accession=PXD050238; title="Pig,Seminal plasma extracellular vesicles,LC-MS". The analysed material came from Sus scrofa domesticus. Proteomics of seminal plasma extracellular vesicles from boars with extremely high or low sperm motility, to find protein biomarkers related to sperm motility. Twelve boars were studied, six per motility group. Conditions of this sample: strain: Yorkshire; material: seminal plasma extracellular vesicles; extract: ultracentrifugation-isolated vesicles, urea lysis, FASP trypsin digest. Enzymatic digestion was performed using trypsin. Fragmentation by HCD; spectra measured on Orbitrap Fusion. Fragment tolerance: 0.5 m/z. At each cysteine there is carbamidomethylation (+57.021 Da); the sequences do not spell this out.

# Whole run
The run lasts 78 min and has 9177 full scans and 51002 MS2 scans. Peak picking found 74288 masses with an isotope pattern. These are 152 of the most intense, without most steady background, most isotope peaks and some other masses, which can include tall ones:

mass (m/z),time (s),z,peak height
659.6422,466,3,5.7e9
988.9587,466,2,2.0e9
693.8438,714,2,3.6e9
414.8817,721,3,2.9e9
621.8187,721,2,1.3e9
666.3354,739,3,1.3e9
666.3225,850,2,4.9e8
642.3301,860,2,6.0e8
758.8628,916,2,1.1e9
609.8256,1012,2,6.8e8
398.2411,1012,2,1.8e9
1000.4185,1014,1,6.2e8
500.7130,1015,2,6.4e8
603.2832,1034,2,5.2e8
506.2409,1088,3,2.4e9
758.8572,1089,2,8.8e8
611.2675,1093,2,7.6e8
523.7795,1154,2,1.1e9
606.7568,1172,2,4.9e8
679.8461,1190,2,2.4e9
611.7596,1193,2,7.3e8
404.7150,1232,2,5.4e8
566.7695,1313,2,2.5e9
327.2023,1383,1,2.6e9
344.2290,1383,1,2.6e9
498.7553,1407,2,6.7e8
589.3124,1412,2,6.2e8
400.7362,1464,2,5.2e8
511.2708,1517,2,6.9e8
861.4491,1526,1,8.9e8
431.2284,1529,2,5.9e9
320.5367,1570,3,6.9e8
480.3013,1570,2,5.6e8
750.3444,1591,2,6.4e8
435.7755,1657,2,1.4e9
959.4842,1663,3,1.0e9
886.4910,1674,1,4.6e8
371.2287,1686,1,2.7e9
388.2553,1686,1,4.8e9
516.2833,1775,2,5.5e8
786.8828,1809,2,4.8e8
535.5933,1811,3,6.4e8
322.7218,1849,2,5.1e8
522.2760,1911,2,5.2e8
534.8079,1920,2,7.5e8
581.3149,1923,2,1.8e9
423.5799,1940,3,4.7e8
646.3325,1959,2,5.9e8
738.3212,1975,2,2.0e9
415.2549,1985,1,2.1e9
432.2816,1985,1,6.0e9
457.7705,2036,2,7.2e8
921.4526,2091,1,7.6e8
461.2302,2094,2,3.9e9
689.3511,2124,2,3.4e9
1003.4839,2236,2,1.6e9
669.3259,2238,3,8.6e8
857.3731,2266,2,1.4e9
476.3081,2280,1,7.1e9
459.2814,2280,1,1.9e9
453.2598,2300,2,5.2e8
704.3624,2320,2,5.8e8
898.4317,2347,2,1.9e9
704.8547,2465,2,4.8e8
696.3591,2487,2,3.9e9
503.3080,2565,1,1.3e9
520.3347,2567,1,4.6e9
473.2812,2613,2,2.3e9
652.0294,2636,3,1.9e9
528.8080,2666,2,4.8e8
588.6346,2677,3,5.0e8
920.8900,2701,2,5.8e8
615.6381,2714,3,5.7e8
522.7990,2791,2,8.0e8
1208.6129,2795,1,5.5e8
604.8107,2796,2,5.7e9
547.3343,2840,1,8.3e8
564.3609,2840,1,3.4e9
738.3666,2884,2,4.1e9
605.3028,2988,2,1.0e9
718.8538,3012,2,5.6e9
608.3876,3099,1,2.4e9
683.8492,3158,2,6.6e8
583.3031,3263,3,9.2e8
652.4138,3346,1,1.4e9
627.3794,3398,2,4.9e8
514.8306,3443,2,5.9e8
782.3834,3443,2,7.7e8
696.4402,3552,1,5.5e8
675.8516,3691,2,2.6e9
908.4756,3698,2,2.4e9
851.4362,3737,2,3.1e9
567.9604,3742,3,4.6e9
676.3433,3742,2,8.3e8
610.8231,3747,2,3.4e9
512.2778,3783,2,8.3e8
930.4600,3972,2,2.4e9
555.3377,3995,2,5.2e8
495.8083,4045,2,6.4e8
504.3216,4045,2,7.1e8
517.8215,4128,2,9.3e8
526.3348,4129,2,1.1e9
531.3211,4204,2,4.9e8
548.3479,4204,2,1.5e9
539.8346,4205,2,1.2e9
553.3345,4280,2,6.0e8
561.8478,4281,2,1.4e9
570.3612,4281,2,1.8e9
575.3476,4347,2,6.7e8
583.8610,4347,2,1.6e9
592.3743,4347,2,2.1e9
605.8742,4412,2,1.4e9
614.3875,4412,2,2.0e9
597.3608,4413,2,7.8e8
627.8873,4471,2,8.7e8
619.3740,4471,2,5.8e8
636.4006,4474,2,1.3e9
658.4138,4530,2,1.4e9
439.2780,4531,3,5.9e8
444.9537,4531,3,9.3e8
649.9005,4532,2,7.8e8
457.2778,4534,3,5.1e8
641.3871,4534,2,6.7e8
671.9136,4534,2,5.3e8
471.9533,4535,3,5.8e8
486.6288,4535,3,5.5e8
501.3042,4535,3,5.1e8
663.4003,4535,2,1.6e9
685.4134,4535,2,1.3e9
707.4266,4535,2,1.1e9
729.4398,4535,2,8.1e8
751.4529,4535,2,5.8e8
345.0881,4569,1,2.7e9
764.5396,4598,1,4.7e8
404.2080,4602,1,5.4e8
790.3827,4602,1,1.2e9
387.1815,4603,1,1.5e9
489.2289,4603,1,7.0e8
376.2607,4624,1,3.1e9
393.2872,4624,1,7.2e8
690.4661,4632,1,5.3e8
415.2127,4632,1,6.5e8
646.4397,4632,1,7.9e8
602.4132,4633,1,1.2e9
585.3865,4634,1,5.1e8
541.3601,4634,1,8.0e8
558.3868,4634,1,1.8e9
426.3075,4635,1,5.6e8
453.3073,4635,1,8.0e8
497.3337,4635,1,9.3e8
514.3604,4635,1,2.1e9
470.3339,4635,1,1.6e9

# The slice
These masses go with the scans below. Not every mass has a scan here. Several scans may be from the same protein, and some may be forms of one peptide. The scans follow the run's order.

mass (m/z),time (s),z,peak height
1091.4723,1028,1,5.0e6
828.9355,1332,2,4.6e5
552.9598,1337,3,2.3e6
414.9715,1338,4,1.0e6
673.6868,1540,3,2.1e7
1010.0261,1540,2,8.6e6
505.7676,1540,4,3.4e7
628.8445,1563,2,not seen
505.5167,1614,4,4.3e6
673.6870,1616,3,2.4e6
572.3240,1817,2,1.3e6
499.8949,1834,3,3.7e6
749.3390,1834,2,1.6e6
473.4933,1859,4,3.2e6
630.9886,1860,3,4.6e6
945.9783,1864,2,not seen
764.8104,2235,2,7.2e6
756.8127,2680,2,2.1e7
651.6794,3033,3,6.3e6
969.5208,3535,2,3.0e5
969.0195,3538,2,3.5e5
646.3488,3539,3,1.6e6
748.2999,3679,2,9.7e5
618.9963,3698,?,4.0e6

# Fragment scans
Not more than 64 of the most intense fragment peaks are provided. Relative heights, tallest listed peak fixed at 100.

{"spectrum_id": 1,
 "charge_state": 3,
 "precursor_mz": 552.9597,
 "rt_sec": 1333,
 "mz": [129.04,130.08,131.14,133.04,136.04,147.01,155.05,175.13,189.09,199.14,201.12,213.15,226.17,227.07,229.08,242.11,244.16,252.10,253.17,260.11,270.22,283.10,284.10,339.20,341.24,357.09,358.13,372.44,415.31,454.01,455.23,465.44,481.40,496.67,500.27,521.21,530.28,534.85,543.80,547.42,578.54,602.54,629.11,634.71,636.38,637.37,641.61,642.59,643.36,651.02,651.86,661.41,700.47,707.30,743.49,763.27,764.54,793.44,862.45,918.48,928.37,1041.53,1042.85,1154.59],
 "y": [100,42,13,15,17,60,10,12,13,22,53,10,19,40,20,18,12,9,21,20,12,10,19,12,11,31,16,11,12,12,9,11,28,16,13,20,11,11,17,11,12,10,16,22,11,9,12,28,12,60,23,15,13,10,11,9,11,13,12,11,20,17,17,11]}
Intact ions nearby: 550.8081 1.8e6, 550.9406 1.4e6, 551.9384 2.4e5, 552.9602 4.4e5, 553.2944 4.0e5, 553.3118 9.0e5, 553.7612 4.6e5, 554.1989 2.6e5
Proposed sequence: KN(deam)IPEGSHQYELLK
P(correct): 98%
Competing matches: n/a
From: Deoxycytidine kinase (MOB1B, A0A8D1P490)
Peaks accounted for:
  129.04 y1-H2O
  136.04 immonium Y
  147.01 y1
  227.07 b2-NH3
  242.11 y2-H2O
  244.16 b2
  260.11 y2
  339.20 b3-H2O
  357.09 b3
  454.01 b4
  496.67 b9^2
  578.54 b10^2
  602.54 y10^2
  651.02 y11^2
  707.30 y12^2
  793.44 y6

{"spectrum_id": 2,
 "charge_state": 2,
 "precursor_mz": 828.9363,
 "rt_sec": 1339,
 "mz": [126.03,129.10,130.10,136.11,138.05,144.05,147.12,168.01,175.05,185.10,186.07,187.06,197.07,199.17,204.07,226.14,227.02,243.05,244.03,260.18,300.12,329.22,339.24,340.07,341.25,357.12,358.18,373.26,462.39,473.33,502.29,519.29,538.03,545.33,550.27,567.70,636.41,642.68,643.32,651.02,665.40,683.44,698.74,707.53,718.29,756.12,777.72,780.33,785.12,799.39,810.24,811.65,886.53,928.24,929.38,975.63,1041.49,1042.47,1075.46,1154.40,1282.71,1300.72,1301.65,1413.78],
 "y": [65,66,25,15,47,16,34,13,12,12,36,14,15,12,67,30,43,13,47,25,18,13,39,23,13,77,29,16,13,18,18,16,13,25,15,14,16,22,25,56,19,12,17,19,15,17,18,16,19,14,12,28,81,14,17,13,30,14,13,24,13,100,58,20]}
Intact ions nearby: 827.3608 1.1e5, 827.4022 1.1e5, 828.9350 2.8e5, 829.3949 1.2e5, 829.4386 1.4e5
Same neutral mass as scan 1, at another charge and at about the same time. The peaks in common include that scan's b2, b3, y1, y2, y11^2 and y12^2.
Proposed sequence: KN(deam)IPEGSHQYELLK
P(correct): 95%
Competing matches: n/a
From: Deoxycytidine kinase (MOB1B, A0A8D1P490)
Peaks accounted for:
  129.10 y1-H2O
  136.11 immonium Y
  147.12 y1
  226.14 b2-H2O
  227.02 b2-NH3
  243.05 y2-NH3
  244.03 b2
  260.18 y2
  329.22 a3
  339.24 b3-H2O
  357.12 b3
  373.26 y3
  502.29 y4
  538.03 y9^2
  651.02 y11^2
  665.40 y5
  707.53 y12^2
  756.12 b13^2 or y13-H2O^2
  1282.71 y11-H2O
  1300.72 y11
  1301.65 y11 isotope
  1413.78 y12

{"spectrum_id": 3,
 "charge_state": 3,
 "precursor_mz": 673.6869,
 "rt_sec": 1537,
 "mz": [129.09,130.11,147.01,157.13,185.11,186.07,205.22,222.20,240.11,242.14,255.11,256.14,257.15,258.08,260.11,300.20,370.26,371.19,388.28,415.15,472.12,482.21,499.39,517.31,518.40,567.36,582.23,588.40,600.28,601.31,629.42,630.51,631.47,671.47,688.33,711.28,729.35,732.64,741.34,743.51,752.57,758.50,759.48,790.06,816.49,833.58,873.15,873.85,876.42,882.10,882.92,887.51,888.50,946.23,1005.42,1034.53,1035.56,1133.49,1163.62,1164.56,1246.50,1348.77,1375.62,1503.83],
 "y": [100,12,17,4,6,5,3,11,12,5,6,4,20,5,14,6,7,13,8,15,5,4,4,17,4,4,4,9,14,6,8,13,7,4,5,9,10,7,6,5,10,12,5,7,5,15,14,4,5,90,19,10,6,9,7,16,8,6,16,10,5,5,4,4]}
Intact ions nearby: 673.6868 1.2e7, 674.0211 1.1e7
Proposed sequence: KKPSDDGKEFEQIEQLK
P(correct): 99%
Competing matches: n/a
From: Embigin (EMB, A0A4X1SQP9)
Peaks accounted for:
  129.09 y1-H2O or b2^2
  147.01 y1
  240.11 b2-NH3
  242.14 y2-H2O
  257.15 b2
  260.11 y2
  370.26 y3-H2O
  371.19 y3-NH3
  388.28 y3
  499.39 y4-H2O
  517.31 y4
  518.40 y4 isotope
  588.40 y15^3
  630.51 y5
  671.47 b6
  711.28 b7-NH3
  732.64 y12^2
  741.34 y6-NH3
  758.50 y6
  759.48 y6 isotope
  790.06 y13^2
  816.49 b14^2
  833.58 y14^2
  873.15 y15-H2O^2
  882.10 y15^2
  887.51 y7
  888.50 y7 isotope
  946.23 y16^2
  1034.53 y8
  1035.56 y8 isotope
  1163.62 y9
  1164.56 y9 isotope
  1348.77 y11

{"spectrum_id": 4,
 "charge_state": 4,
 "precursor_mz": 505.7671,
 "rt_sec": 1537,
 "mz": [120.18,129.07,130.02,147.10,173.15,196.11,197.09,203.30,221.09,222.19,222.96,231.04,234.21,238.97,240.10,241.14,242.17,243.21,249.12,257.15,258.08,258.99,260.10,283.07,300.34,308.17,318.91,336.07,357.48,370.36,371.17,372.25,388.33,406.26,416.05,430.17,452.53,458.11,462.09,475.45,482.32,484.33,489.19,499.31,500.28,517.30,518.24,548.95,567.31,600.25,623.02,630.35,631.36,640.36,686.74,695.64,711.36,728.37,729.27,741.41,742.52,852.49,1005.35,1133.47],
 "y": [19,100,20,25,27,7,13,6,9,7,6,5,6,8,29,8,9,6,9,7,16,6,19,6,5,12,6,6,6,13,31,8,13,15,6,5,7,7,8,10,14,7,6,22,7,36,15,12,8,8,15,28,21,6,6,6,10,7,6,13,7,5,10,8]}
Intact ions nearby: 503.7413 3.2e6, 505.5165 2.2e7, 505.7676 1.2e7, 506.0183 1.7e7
Proposed sequence: KKPSDDGKEFEQIEQLK isolated at M+1
P(correct): 99%
Competing matches: n/a
From: Embigin (EMB, A0A4X1SQP9)
Peaks accounted for:
  129.07 y1-H2O or b2^2
  147.10 y1
  221.09 b4^2
  240.10 b2-NH3
  242.17 y2-H2O
  257.15 b2
  260.10 y2
  371.17 y3-NH3
  372.25 y3-NH3 isotope
  388.33 y3
  484.33 b9-H2O^2
  499.31 y4-H2O
  517.30 y4
  518.24 y4 isotope
  630.35 y5
  711.36 b7-NH3
  728.37 b7
  741.41 y6-NH3
  742.52 y6-NH3 isotope

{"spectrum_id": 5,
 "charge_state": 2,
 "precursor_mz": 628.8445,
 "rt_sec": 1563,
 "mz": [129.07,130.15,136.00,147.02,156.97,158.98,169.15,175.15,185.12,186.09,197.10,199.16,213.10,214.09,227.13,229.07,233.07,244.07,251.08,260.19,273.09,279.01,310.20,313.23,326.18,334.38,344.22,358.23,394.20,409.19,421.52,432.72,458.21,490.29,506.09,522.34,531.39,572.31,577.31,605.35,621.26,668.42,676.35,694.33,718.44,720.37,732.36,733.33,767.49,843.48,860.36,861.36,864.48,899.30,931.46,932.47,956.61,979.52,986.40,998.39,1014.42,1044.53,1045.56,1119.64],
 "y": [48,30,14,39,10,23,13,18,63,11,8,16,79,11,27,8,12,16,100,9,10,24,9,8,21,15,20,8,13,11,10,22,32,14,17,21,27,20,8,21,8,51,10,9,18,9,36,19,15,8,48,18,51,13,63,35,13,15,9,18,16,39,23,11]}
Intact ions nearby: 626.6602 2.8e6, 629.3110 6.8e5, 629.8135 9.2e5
Proposed sequence: VLLAQCNPSVR
P(correct): 99%
Competing matches: n/a
From: Sulfate transporter (A0A4X1T6U1)
Peaks accounted for:
  175.15 y1
  185.12 a2
  213.10 b2
  326.18 b3
  344.22 y3-NH3
  458.21 y4
  572.31 y5
  732.36 y6
  733.33 y6 isotope
  860.36 y7
  861.36 y7 isotope
  931.46 y8
  932.47 y8 isotope
  1044.53 y9
  1045.56 y9 isotope

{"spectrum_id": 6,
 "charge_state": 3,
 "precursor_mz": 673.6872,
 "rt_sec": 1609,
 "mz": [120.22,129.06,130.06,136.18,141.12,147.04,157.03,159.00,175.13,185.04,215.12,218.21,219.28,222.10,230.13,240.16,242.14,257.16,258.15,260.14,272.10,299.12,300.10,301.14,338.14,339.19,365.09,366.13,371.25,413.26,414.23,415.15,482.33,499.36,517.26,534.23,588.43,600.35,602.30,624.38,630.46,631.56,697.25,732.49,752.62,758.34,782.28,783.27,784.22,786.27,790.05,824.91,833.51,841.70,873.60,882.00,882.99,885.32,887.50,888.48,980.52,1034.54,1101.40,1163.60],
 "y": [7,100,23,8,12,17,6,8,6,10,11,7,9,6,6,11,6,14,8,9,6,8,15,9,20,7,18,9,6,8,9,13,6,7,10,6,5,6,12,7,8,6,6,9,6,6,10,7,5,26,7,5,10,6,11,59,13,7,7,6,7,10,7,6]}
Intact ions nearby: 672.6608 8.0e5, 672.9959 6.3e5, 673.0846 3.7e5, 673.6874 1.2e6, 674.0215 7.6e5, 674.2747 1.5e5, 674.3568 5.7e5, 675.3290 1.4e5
Same precursor as scan 3. Shared peaks include scan 3's y6, y7, y8, y9, y12^2, y13^2, y14^2 and y15^2.
Proposed sequence: KKPSDDGKEFEQIEQLK
P(correct): 99%
Competing matches: n/a
From: Embigin (EMB, A0A4X1SQP9)
Peaks accounted for:
  129.06 y1-H2O or b2^2
  147.04 y1
  240.16 b2-NH3
  242.14 y2-H2O
  257.16 b2
  260.14 y2
  413.26 a4
  517.26 y4
  630.46 y5
  732.49 y12^2
  758.34 y6
  790.05 y13^2
  833.51 y14^2
  882.00 y15^2
  887.50 y7
  1034.54 y8
  1163.60 y9

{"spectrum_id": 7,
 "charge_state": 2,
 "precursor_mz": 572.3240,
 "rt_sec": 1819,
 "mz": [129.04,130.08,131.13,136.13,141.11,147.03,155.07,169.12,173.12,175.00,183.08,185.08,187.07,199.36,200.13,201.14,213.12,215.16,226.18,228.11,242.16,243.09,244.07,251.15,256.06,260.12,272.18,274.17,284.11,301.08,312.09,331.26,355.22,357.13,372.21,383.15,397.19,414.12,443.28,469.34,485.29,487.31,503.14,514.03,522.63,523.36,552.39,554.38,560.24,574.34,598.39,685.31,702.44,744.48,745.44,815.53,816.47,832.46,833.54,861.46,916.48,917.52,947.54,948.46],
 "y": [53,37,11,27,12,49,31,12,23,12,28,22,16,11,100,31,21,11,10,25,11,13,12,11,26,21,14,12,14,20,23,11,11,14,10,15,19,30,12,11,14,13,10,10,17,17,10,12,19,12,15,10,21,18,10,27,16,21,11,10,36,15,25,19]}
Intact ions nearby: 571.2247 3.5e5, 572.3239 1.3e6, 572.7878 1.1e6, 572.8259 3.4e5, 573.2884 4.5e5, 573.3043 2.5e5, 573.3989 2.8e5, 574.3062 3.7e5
Proposed sequence: NLTLQNEIAK
P(correct): 99%
Competing matches: n/a
From: Plakophilin-2 (A0A8D1HQF3)
Peaks accounted for:
  129.04 y1-H2O
  147.03 y1
  200.13 a2
  228.11 b2
  301.08 a3
  312.09 b3-NH3
  331.26 y3
  443.28 y4-NH3
  552.39 b5-H2O
  574.34 y5
  702.44 y6
  815.53 y7
  816.47 y7 isotope
  916.48 y8
  917.52 y8 isotope

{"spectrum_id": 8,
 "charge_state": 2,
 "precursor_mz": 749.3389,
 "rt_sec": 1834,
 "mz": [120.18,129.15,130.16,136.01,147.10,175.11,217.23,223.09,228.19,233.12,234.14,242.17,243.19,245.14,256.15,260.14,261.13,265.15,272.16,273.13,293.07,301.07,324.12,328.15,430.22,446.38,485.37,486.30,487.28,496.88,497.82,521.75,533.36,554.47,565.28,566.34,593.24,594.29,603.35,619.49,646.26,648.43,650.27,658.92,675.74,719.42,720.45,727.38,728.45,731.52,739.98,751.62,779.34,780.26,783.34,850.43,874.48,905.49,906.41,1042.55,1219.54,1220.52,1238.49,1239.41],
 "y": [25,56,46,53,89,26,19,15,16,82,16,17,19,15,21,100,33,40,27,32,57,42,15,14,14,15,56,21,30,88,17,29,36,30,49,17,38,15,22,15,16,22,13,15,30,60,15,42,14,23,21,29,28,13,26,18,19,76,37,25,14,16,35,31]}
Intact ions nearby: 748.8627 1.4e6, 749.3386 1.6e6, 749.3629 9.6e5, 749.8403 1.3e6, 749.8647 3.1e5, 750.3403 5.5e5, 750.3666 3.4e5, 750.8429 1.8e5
Proposed sequence: YEYHWADGTN(deam)IK
P(correct): 98%
Competing matches: n/a
From: Deoxycytidine kinase (MOB1B, A0A8D1P490)
Peaks accounted for:
  129.15 y1-H2O
  147.10 y1
  242.17 y2-H2O
  243.19 y2-NH3
  260.14 y2
  265.15 a2
  293.07 b2
  521.75 y9^2
  533.36 y5
  565.28 a4
  593.24 b4
  594.29 b4 isotope
  603.35 y10^2
  648.43 y6
  658.92 y11-H2O^2
  719.42 y7
  720.45 y7 isotope
  779.34 b5
  780.26 b5 isotope
  850.43 b6
  905.49 y8
  906.41 y8 isotope
  1042.55 y9
  1220.52 b10-H2O
  1238.49 b10
  1239.41 b10 isotope

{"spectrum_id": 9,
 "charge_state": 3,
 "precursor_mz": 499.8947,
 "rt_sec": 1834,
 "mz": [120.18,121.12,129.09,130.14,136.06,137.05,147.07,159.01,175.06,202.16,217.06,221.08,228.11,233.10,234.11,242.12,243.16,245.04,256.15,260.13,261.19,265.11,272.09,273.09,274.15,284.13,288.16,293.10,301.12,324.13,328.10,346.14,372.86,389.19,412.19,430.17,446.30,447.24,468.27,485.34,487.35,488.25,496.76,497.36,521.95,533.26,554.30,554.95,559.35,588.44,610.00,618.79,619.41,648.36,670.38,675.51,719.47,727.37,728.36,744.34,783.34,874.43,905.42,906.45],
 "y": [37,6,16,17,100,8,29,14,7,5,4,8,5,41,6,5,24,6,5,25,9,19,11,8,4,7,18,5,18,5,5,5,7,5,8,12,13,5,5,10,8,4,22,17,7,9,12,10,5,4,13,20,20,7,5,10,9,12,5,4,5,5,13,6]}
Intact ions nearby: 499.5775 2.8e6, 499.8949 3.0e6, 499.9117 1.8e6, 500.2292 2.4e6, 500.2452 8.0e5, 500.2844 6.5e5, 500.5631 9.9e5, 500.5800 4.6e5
Same neutral mass as scan 8, in a different charge state and at about the same time. Recurring here: scan 8's b2, y1, y2, y5, y6, y7, y8 and y9^2.
Proposed sequence: YEYHWADGTN(deam)IK
P(correct): 90%
Competing matches: n/a
From: Deoxycytidine kinase (MOB1B, A0A8D1P490)
Peaks accounted for:
  129.09 y1-H2O
  130.14 y1-NH3
  136.06 immonium Y
  147.07 y1
  159.01 immonium W
  242.12 y2-H2O
  243.16 y2-NH3
  260.13 y2
  265.11 a2
  293.10 b2
  521.95 y9^2
  533.26 y5
  648.36 y6
  719.47 y7
  905.42 y8
  906.45 y8 isotope

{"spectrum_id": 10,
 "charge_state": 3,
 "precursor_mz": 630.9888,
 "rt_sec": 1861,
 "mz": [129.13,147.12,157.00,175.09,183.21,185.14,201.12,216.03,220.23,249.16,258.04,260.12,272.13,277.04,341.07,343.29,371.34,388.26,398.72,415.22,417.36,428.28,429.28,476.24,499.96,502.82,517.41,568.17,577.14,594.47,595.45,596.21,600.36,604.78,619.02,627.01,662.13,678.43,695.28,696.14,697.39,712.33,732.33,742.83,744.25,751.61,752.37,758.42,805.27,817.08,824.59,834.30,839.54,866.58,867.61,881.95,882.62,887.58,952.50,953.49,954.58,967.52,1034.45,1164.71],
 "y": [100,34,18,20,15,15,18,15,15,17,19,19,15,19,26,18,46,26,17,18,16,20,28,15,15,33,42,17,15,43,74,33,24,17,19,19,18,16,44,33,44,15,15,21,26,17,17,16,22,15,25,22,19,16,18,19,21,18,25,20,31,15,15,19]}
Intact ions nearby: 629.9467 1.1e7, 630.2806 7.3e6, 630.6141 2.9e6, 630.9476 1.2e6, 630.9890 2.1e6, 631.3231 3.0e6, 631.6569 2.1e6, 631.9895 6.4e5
Relative to scan 3, this peptide measures about 128.09 Da lighter. Recurring here: that scan's y2, y3, y4, y6, y7, y8, y12^2 and y15^2. Moved by the same mass, divided by the ion's charge: scan 3's b14^2 to 752.37 (b13^2 here).
Proposed sequence: KPSDDGKEFEQIEQLK
P(correct): 99%
Competing matches: n/a
From: Embigin (EMB, A0A4X1SQP9)
Peaks accounted for:
  129.13 y1-H2O
  147.12 y1
  260.12 y2
  272.13 b5^2
  388.26 y3
  428.28 b4
  429.28 b8^2
  502.82 b9^2
  517.41 y4
  600.36 b6
  732.33 y12^2
  752.37 b13^2
  758.42 y6
  881.95 y15^2
  887.58 y7
  1034.45 y8

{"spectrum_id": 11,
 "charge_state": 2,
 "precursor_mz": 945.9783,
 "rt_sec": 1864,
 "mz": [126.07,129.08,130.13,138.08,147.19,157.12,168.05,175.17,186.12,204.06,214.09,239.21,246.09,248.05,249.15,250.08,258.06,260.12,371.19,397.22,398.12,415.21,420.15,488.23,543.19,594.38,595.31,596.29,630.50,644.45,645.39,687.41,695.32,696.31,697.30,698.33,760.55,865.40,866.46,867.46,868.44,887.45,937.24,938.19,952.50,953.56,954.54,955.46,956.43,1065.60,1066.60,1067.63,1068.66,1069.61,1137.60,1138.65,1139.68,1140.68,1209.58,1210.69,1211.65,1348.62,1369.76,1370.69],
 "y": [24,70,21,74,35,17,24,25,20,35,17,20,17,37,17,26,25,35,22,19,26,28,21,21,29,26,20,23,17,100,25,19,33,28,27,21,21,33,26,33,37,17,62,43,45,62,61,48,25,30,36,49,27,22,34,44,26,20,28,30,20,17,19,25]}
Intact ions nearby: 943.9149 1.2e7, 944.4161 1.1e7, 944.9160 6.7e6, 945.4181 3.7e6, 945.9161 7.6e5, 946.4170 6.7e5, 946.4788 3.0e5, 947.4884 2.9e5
The same neutral mass as scan 10, in a different charge state and at about the same time. Recurring here: that scan's y1, y2 and y7.
Proposed sequence: KPSDDGKEFEQIEQLK
P(correct): 90%
Competing matches: n/a
From: Embigin (EMB, A0A4X1SQP9)
Peaks accounted for:
  129.08 y1-H2O
  147.19 y1
  260.12 y2
  371.19 y3-NH3
  543.19 b5
  630.50 y5
  887.45 y7
  937.24 prec-H2O^2
  1348.62 y11

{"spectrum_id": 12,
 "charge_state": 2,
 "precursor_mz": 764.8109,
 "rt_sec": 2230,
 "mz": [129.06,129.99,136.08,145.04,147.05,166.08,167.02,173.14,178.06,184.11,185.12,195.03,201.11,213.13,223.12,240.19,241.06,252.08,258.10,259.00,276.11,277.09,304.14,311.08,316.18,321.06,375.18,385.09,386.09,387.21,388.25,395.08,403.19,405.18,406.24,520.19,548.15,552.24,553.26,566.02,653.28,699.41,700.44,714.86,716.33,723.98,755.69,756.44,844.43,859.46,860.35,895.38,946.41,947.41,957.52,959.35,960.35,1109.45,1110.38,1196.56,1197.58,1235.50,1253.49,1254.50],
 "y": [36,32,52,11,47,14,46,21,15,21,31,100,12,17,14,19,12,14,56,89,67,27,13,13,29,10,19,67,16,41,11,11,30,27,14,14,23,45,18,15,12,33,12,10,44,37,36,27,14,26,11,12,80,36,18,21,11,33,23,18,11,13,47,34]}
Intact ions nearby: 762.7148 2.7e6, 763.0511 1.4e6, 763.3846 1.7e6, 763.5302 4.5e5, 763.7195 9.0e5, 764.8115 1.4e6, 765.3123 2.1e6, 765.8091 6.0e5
Proposed sequence: QM(ox)GSYSCFFEEK
P(correct): 99%
Competing matches: n/a
From: Embigin (EMB, A0A4X1SQP9)
Peaks accounted for:
  129.06 y1-H2O
  136.08 immonium Y
  147.05 y1
  258.10 b2-H2O
  259.00 b2-NH3
  276.11 y2 or b2
  316.18 b3-NH3
  387.21 y3-H2O
  388.25 y3-H2O isotope
  403.19 b4-NH3
  405.18 y3
  552.24 y4
  553.26 y4 isotope
  653.28 b6-NH3
  699.41 y5
  700.44 y5 isotope
  755.69 prec-H2O^2
  859.46 y6
  860.35 y6 isotope
  946.41 y7
  947.41 y7 isotope
  959.35 b8-H2O
  1109.45 y8
  1110.38 y8 isotope
  1196.56 y9
  1197.58 y9 isotope
  1235.50 y10-H2O or b10-H2O
  1253.49 y10
  1254.50 y10 isotope

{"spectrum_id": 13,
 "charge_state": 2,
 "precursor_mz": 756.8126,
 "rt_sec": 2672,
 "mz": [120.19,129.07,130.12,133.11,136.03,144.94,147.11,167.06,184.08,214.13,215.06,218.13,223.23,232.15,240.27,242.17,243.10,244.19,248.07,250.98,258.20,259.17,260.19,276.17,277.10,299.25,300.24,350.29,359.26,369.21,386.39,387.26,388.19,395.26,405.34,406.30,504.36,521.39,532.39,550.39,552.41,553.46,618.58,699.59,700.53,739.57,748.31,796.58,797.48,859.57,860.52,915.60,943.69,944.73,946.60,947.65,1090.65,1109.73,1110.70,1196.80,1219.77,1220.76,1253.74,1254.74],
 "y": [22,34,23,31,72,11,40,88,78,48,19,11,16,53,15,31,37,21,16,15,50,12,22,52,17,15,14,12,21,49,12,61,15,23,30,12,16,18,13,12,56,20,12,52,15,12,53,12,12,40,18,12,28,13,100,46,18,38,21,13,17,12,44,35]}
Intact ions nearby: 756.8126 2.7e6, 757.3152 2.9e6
Compared with scan 12, this peptide measures about 16.00 Da lighter. Shared peaks include that scan's y3, y4, y5, y6, y7, y8, y9 and y10.
Proposed sequence: QMGSYSCFFEEK
P(correct): 99%
Competing matches: n/a
From: Embigin (EMB, A0A4X1SQP9)
Peaks accounted for:
  120.19 immonium F
  136.03 immonium Y
  147.11 y1
  232.15 a2
  242.17 b2-H2O
  260.19 b2
  276.17 y2
  299.25 b3-H2O
  386.39 b4-H2O
  387.26 b4-NH3
  388.19 b4-NH3 isotope
  405.34 y3
  550.39 b5-NH3
  552.41 y4
  553.46 y4 isotope
  699.59 y5
  700.53 y5 isotope
  796.58 b7-H2O
  859.57 y6
  860.52 y6 isotope
  946.60 y7
  947.65 y7 isotope
  1090.65 b9-H2O
  1109.73 y8
  1110.70 y8 isotope
  1196.80 y9
  1219.77 b10-H2O
  1220.76 b10-H2O isotope
  1253.74 y10
  1254.74 y10 isotope

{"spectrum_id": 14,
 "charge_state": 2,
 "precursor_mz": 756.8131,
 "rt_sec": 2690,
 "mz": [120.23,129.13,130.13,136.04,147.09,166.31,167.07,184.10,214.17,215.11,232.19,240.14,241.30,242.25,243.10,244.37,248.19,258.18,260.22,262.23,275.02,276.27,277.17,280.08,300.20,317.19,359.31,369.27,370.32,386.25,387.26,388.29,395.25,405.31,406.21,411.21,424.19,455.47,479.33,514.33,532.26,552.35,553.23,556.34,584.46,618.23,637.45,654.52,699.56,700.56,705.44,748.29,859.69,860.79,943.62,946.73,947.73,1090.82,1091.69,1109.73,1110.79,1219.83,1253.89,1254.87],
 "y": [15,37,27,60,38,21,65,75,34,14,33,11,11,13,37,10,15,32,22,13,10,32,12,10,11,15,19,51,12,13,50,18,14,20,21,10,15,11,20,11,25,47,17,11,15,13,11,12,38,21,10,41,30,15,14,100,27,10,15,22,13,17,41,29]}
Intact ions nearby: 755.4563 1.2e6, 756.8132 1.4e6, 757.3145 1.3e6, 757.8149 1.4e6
The same precursor as scan 13 and at about the same time. Shared peaks include scan 13's y2, y3, y4, y5, y6, y7, y8 and y10.
Proposed sequence: QMGSYSCFFEEK
P(correct): 99%
Competing matches: n/a
From: Embigin (EMB, A0A4X1SQP9)
Peaks accounted for:
  120.23 immonium F
  136.04 immonium Y
  147.09 y1
  232.19 a2
  242.25 b2-H2O
  260.22 b2
  276.27 y2
  300.20 b3-NH3
  317.19 b3
  386.25 b4-H2O
  387.26 b4-NH3
  388.29 b4-NH3 isotope
  405.31 y3
  552.35 y4
  553.23 y4 isotope
  637.45 b6-NH3
  654.52 b6
  699.56 y5
  700.56 y5 isotope
  748.29 prec-H2O^2
  859.69 y6
  860.79 y6 isotope
  943.62 b8-H2O
  946.73 y7
  947.73 y7 isotope
  1091.69 b9-NH3 or y8-H2O
  1109.73 y8
  1110.79 y8 isotope
  1253.89 y10
  1254.87 y10 isotope

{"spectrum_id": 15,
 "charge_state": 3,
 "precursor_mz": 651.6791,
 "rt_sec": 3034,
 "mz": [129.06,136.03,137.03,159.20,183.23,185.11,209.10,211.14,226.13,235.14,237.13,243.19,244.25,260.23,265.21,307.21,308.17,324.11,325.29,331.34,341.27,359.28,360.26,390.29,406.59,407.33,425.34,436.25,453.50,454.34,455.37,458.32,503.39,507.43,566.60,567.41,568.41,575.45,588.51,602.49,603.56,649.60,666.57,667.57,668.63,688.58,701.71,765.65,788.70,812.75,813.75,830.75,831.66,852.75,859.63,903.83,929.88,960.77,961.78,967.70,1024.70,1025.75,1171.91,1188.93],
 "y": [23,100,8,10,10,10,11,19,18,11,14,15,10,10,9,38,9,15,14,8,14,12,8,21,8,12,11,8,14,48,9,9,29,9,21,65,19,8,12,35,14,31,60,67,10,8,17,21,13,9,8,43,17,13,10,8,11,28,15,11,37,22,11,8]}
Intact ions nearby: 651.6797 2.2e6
Proposed sequence: NKPLITYVGDSVVLM(ox)CK
P(correct): 99%
Competing matches: n/a
From: Embigin (EMB, A0A4X1SQP9)
Peaks accounted for:
  136.03 immonium Y
  243.19 b2
  307.21 y2
  436.25 y3-H2O or b4-NH3
  453.50 b4
  454.34 y3
  455.37 y3 isotope
  566.60 b5
  567.41 y4
  568.41 y4 isotope
  649.60 b6-H2O
  666.57 y5
  667.57 b6
  668.63 b6 isotope
  765.65 y6
  830.75 b7
  831.66 b7 isotope
  852.75 y7
  903.83 b16^2
  929.88 b8
  967.70 y8
  1024.70 y9
  1025.75 y9 isotope
  1188.93 b11

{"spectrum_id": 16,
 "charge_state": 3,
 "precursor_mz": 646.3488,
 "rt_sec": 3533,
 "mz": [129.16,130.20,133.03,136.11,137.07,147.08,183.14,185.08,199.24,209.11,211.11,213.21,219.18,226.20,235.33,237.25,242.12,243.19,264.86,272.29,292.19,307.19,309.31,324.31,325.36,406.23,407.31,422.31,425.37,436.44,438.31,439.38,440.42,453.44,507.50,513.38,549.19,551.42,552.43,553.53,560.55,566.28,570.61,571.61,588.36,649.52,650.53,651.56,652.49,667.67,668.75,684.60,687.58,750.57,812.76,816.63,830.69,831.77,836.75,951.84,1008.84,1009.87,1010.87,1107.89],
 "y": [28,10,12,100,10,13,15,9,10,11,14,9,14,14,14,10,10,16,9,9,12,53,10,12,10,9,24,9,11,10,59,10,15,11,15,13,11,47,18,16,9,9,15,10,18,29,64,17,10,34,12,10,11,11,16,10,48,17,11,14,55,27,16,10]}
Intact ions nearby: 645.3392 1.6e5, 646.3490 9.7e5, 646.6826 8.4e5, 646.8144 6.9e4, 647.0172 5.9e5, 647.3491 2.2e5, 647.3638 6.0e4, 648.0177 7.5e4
Compared with scan 15, this peptide measures about 15.99 Da lighter. The peaks in common include that scan's b2, b4, b6, b7 and y2. Shifted by that mass: scan 15's y3 to 438.31, y4 to 551.42, y5 to 650.53, y7 to 836.75, y9 to 1008.84.
Proposed sequence: NKPLITYVGDSVVLMCK
P(correct): 99%
Competing matches: n/a
From: Embigin (EMB, A0A4X1SQP9)
Peaks accounted for:
  136.11 immonium Y
  147.08 y1
  226.20 b2-NH3
  243.19 b2
  307.19 y2
  436.44 b4-NH3
  438.31 y3
  439.38 y3 isotope
  453.44 b4
  551.42 y4
  552.43 y4 isotope
  649.52 b6-H2O
  650.53 y5
  651.56 y5 isotope
  667.67 b6
  668.75 b6 isotope
  750.57 b14^2
  830.69 b7
  831.77 b7 isotope
  836.75 y7
  1008.84 y9
  1009.87 y9 isotope
  1107.89 y10

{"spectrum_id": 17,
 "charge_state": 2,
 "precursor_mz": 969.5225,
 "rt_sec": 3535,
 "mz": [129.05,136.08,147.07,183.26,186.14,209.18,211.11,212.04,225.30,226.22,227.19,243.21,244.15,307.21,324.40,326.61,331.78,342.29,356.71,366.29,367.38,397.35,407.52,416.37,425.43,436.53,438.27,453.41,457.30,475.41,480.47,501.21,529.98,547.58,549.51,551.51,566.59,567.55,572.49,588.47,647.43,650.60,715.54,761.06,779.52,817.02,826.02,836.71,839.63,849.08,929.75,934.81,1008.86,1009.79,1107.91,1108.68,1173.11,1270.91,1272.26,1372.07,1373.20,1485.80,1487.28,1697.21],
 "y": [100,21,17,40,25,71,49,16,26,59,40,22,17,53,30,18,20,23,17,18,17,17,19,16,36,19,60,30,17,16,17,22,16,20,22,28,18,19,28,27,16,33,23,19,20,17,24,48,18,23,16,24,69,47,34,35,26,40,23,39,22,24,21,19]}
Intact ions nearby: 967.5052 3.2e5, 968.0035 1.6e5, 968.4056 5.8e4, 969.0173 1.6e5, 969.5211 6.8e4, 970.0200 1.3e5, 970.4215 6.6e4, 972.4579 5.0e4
Proposed sequence: NKPLITYVGDSVVLMCK isolated at M+1
P(correct): 99%
Competing matches: n/a
From: Embigin (EMB, A0A4X1SQP9)
Peaks accounted for:
  136.08 immonium Y
  225.30 b2-H2O
  226.22 b2-NH3
  243.21 b2
  307.21 y2
  425.43 a4
  436.53 b4-NH3
  438.27 y3
  453.41 b4
  549.51 b5-NH3
  551.51 y4
  566.59 b5
  650.60 y5
  836.71 y7
  929.75 b8
  1008.86 y9
  1009.79 y9 isotope
  1107.91 y10
  1270.91 y11
  1372.07 y12
  1373.20 y12 isotope

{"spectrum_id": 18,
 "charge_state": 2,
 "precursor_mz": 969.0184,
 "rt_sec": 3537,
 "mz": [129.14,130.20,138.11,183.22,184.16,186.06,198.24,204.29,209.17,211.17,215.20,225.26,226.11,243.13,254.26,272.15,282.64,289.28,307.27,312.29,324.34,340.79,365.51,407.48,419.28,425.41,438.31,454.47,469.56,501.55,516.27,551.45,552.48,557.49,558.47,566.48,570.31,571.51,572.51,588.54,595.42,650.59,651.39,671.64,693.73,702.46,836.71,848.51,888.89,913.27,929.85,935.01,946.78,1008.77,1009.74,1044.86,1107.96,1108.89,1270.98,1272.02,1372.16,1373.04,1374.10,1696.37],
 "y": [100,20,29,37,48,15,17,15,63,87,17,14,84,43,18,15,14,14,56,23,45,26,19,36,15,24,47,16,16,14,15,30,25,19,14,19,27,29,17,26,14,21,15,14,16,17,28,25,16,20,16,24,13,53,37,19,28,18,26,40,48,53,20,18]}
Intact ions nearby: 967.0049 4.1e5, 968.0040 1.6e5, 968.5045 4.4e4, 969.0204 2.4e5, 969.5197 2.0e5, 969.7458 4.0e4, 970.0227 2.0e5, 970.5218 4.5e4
The same neutral mass as scan 16, at another charge and at about the same time. The peaks in common include scan 16's b2, y2, y3, y4, y7, y9 and y10.
Proposed sequence: NKPLITYVGDSVVLMCK
P(correct): 99%
Competing matches: n/a
From: Embigin (EMB, A0A4X1SQP9)
Peaks accounted for:
  215.20 a2
  225.26 b2-H2O
  243.13 b2
  289.28 y2-H2O
  307.27 y2
  312.29 a3
  425.41 a4
  438.31 y3
  551.45 y4
  566.48 b5
  650.59 y5 or b6-NH3
  836.71 y7
  929.85 b8
  1008.77 y9
  1009.74 y9 isotope
  1107.96 y10
  1108.89 y10 isotope
  1270.98 y11 or b12-NH3
  1372.16 y12

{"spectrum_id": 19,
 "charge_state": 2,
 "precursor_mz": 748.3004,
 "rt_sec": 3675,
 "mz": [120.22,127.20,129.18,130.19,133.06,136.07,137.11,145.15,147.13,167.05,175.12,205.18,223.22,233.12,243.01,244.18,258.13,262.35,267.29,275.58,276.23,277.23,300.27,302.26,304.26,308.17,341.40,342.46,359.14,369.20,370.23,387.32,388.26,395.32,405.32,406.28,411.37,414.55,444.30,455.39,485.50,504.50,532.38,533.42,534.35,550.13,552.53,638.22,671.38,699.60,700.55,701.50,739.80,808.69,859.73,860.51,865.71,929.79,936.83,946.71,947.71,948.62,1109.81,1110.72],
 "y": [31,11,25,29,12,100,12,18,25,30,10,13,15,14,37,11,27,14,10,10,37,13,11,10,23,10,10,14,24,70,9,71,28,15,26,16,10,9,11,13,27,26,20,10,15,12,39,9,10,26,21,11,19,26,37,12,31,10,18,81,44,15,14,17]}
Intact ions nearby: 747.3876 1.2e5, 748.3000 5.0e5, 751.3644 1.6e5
Against scan 13, the neutral mass is about 17.02 Da lighter. Shared peaks include scan 13's y1, y2, y3, y4, y5, y6, y7 and y8. Moved by the same mass: that scan's b2 to 243.01.
Proposed sequence: (pyro)-QMGSYSCFFEEK
P(correct): 99%
Competing matches: n/a
From: Embigin (EMB, A0A4X1SQP9)
Peaks accounted for:
  120.22 immonium F
  129.18 y1-H2O
  136.07 immonium Y
  147.13 y1
  243.01 b2
  276.23 y2
  300.27 b3
  369.20 b4-H2O
  387.32 b4
  405.32 y3
  532.38 b5-H2O
  534.35 y4-H2O
  552.53 y4
  699.60 y5
  859.73 y6
  946.71 y7
  947.71 y7 isotope
  1109.81 y8

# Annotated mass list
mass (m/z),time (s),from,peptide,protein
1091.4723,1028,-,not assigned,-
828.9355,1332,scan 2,KN(deam)IPEGSHQYELLK,MOB1B
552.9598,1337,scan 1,KN(deam)IPEGSHQYELLK,MOB1B
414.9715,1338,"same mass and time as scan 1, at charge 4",KN(deam)IPEGSHQYELLK,MOB1B
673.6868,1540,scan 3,KKPSDDGKEFEQIEQLK,EMB
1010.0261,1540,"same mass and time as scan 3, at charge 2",KKPSDDGKEFEQIEQLK,EMB
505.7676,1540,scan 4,KKPSDDGKEFEQIEQLK isolated at M+1,EMB
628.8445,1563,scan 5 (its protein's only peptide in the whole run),VLLAQCNPSVR,Sulfate transporter (A0A4X1T6U1) (rests on one peptide)
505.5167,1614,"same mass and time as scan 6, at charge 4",KKPSDDGKEFEQIEQLK,EMB
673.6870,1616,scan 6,KKPSDDGKEFEQIEQLK,EMB
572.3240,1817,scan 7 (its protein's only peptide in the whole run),NLTLQNEIAK,Plakophilin-2 (A0A8D1HQF3) (rests on one peptide)
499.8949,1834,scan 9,YEYHWADGTN(deam)IK,MOB1B
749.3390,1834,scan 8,YEYHWADGTN(deam)IK,MOB1B
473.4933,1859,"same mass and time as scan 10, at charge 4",KPSDDGKEFEQIEQLK,EMB
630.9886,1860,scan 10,KPSDDGKEFEQIEQLK,EMB
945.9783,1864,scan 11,KPSDDGKEFEQIEQLK,EMB
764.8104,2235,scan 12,QM(ox)GSYSCFFEEK,EMB
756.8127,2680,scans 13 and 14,QMGSYSCFFEEK,EMB
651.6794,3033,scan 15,NKPLITYVGDSVVLM(ox)CK,EMB
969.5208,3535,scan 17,NKPLITYVGDSVVLMCK isolated at M+1,EMB
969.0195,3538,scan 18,NKPLITYVGDSVVLMCK,EMB
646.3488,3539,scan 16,NKPLITYVGDSVVLMCK,EMB
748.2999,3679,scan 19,(pyro)-QMGSYSCFFEEK,EMB
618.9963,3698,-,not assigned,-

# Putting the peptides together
- Scans 1, 2, 8 and 9: 2 peptides of Deoxycytidine kinase (MOB1B, A0A8D1P490). These scans cover residues 43-56 and 119-130 of its 242 residues.
- Scans 3, 4, 6, 10, 11, 12, 13, 14, 15, 16, 17, 18 and 19: 4 peptides of Embigin (EMB, A0A4X1SQP9). These scans cover residues 137-148, 166-182 and 291-307 of its 329 residues.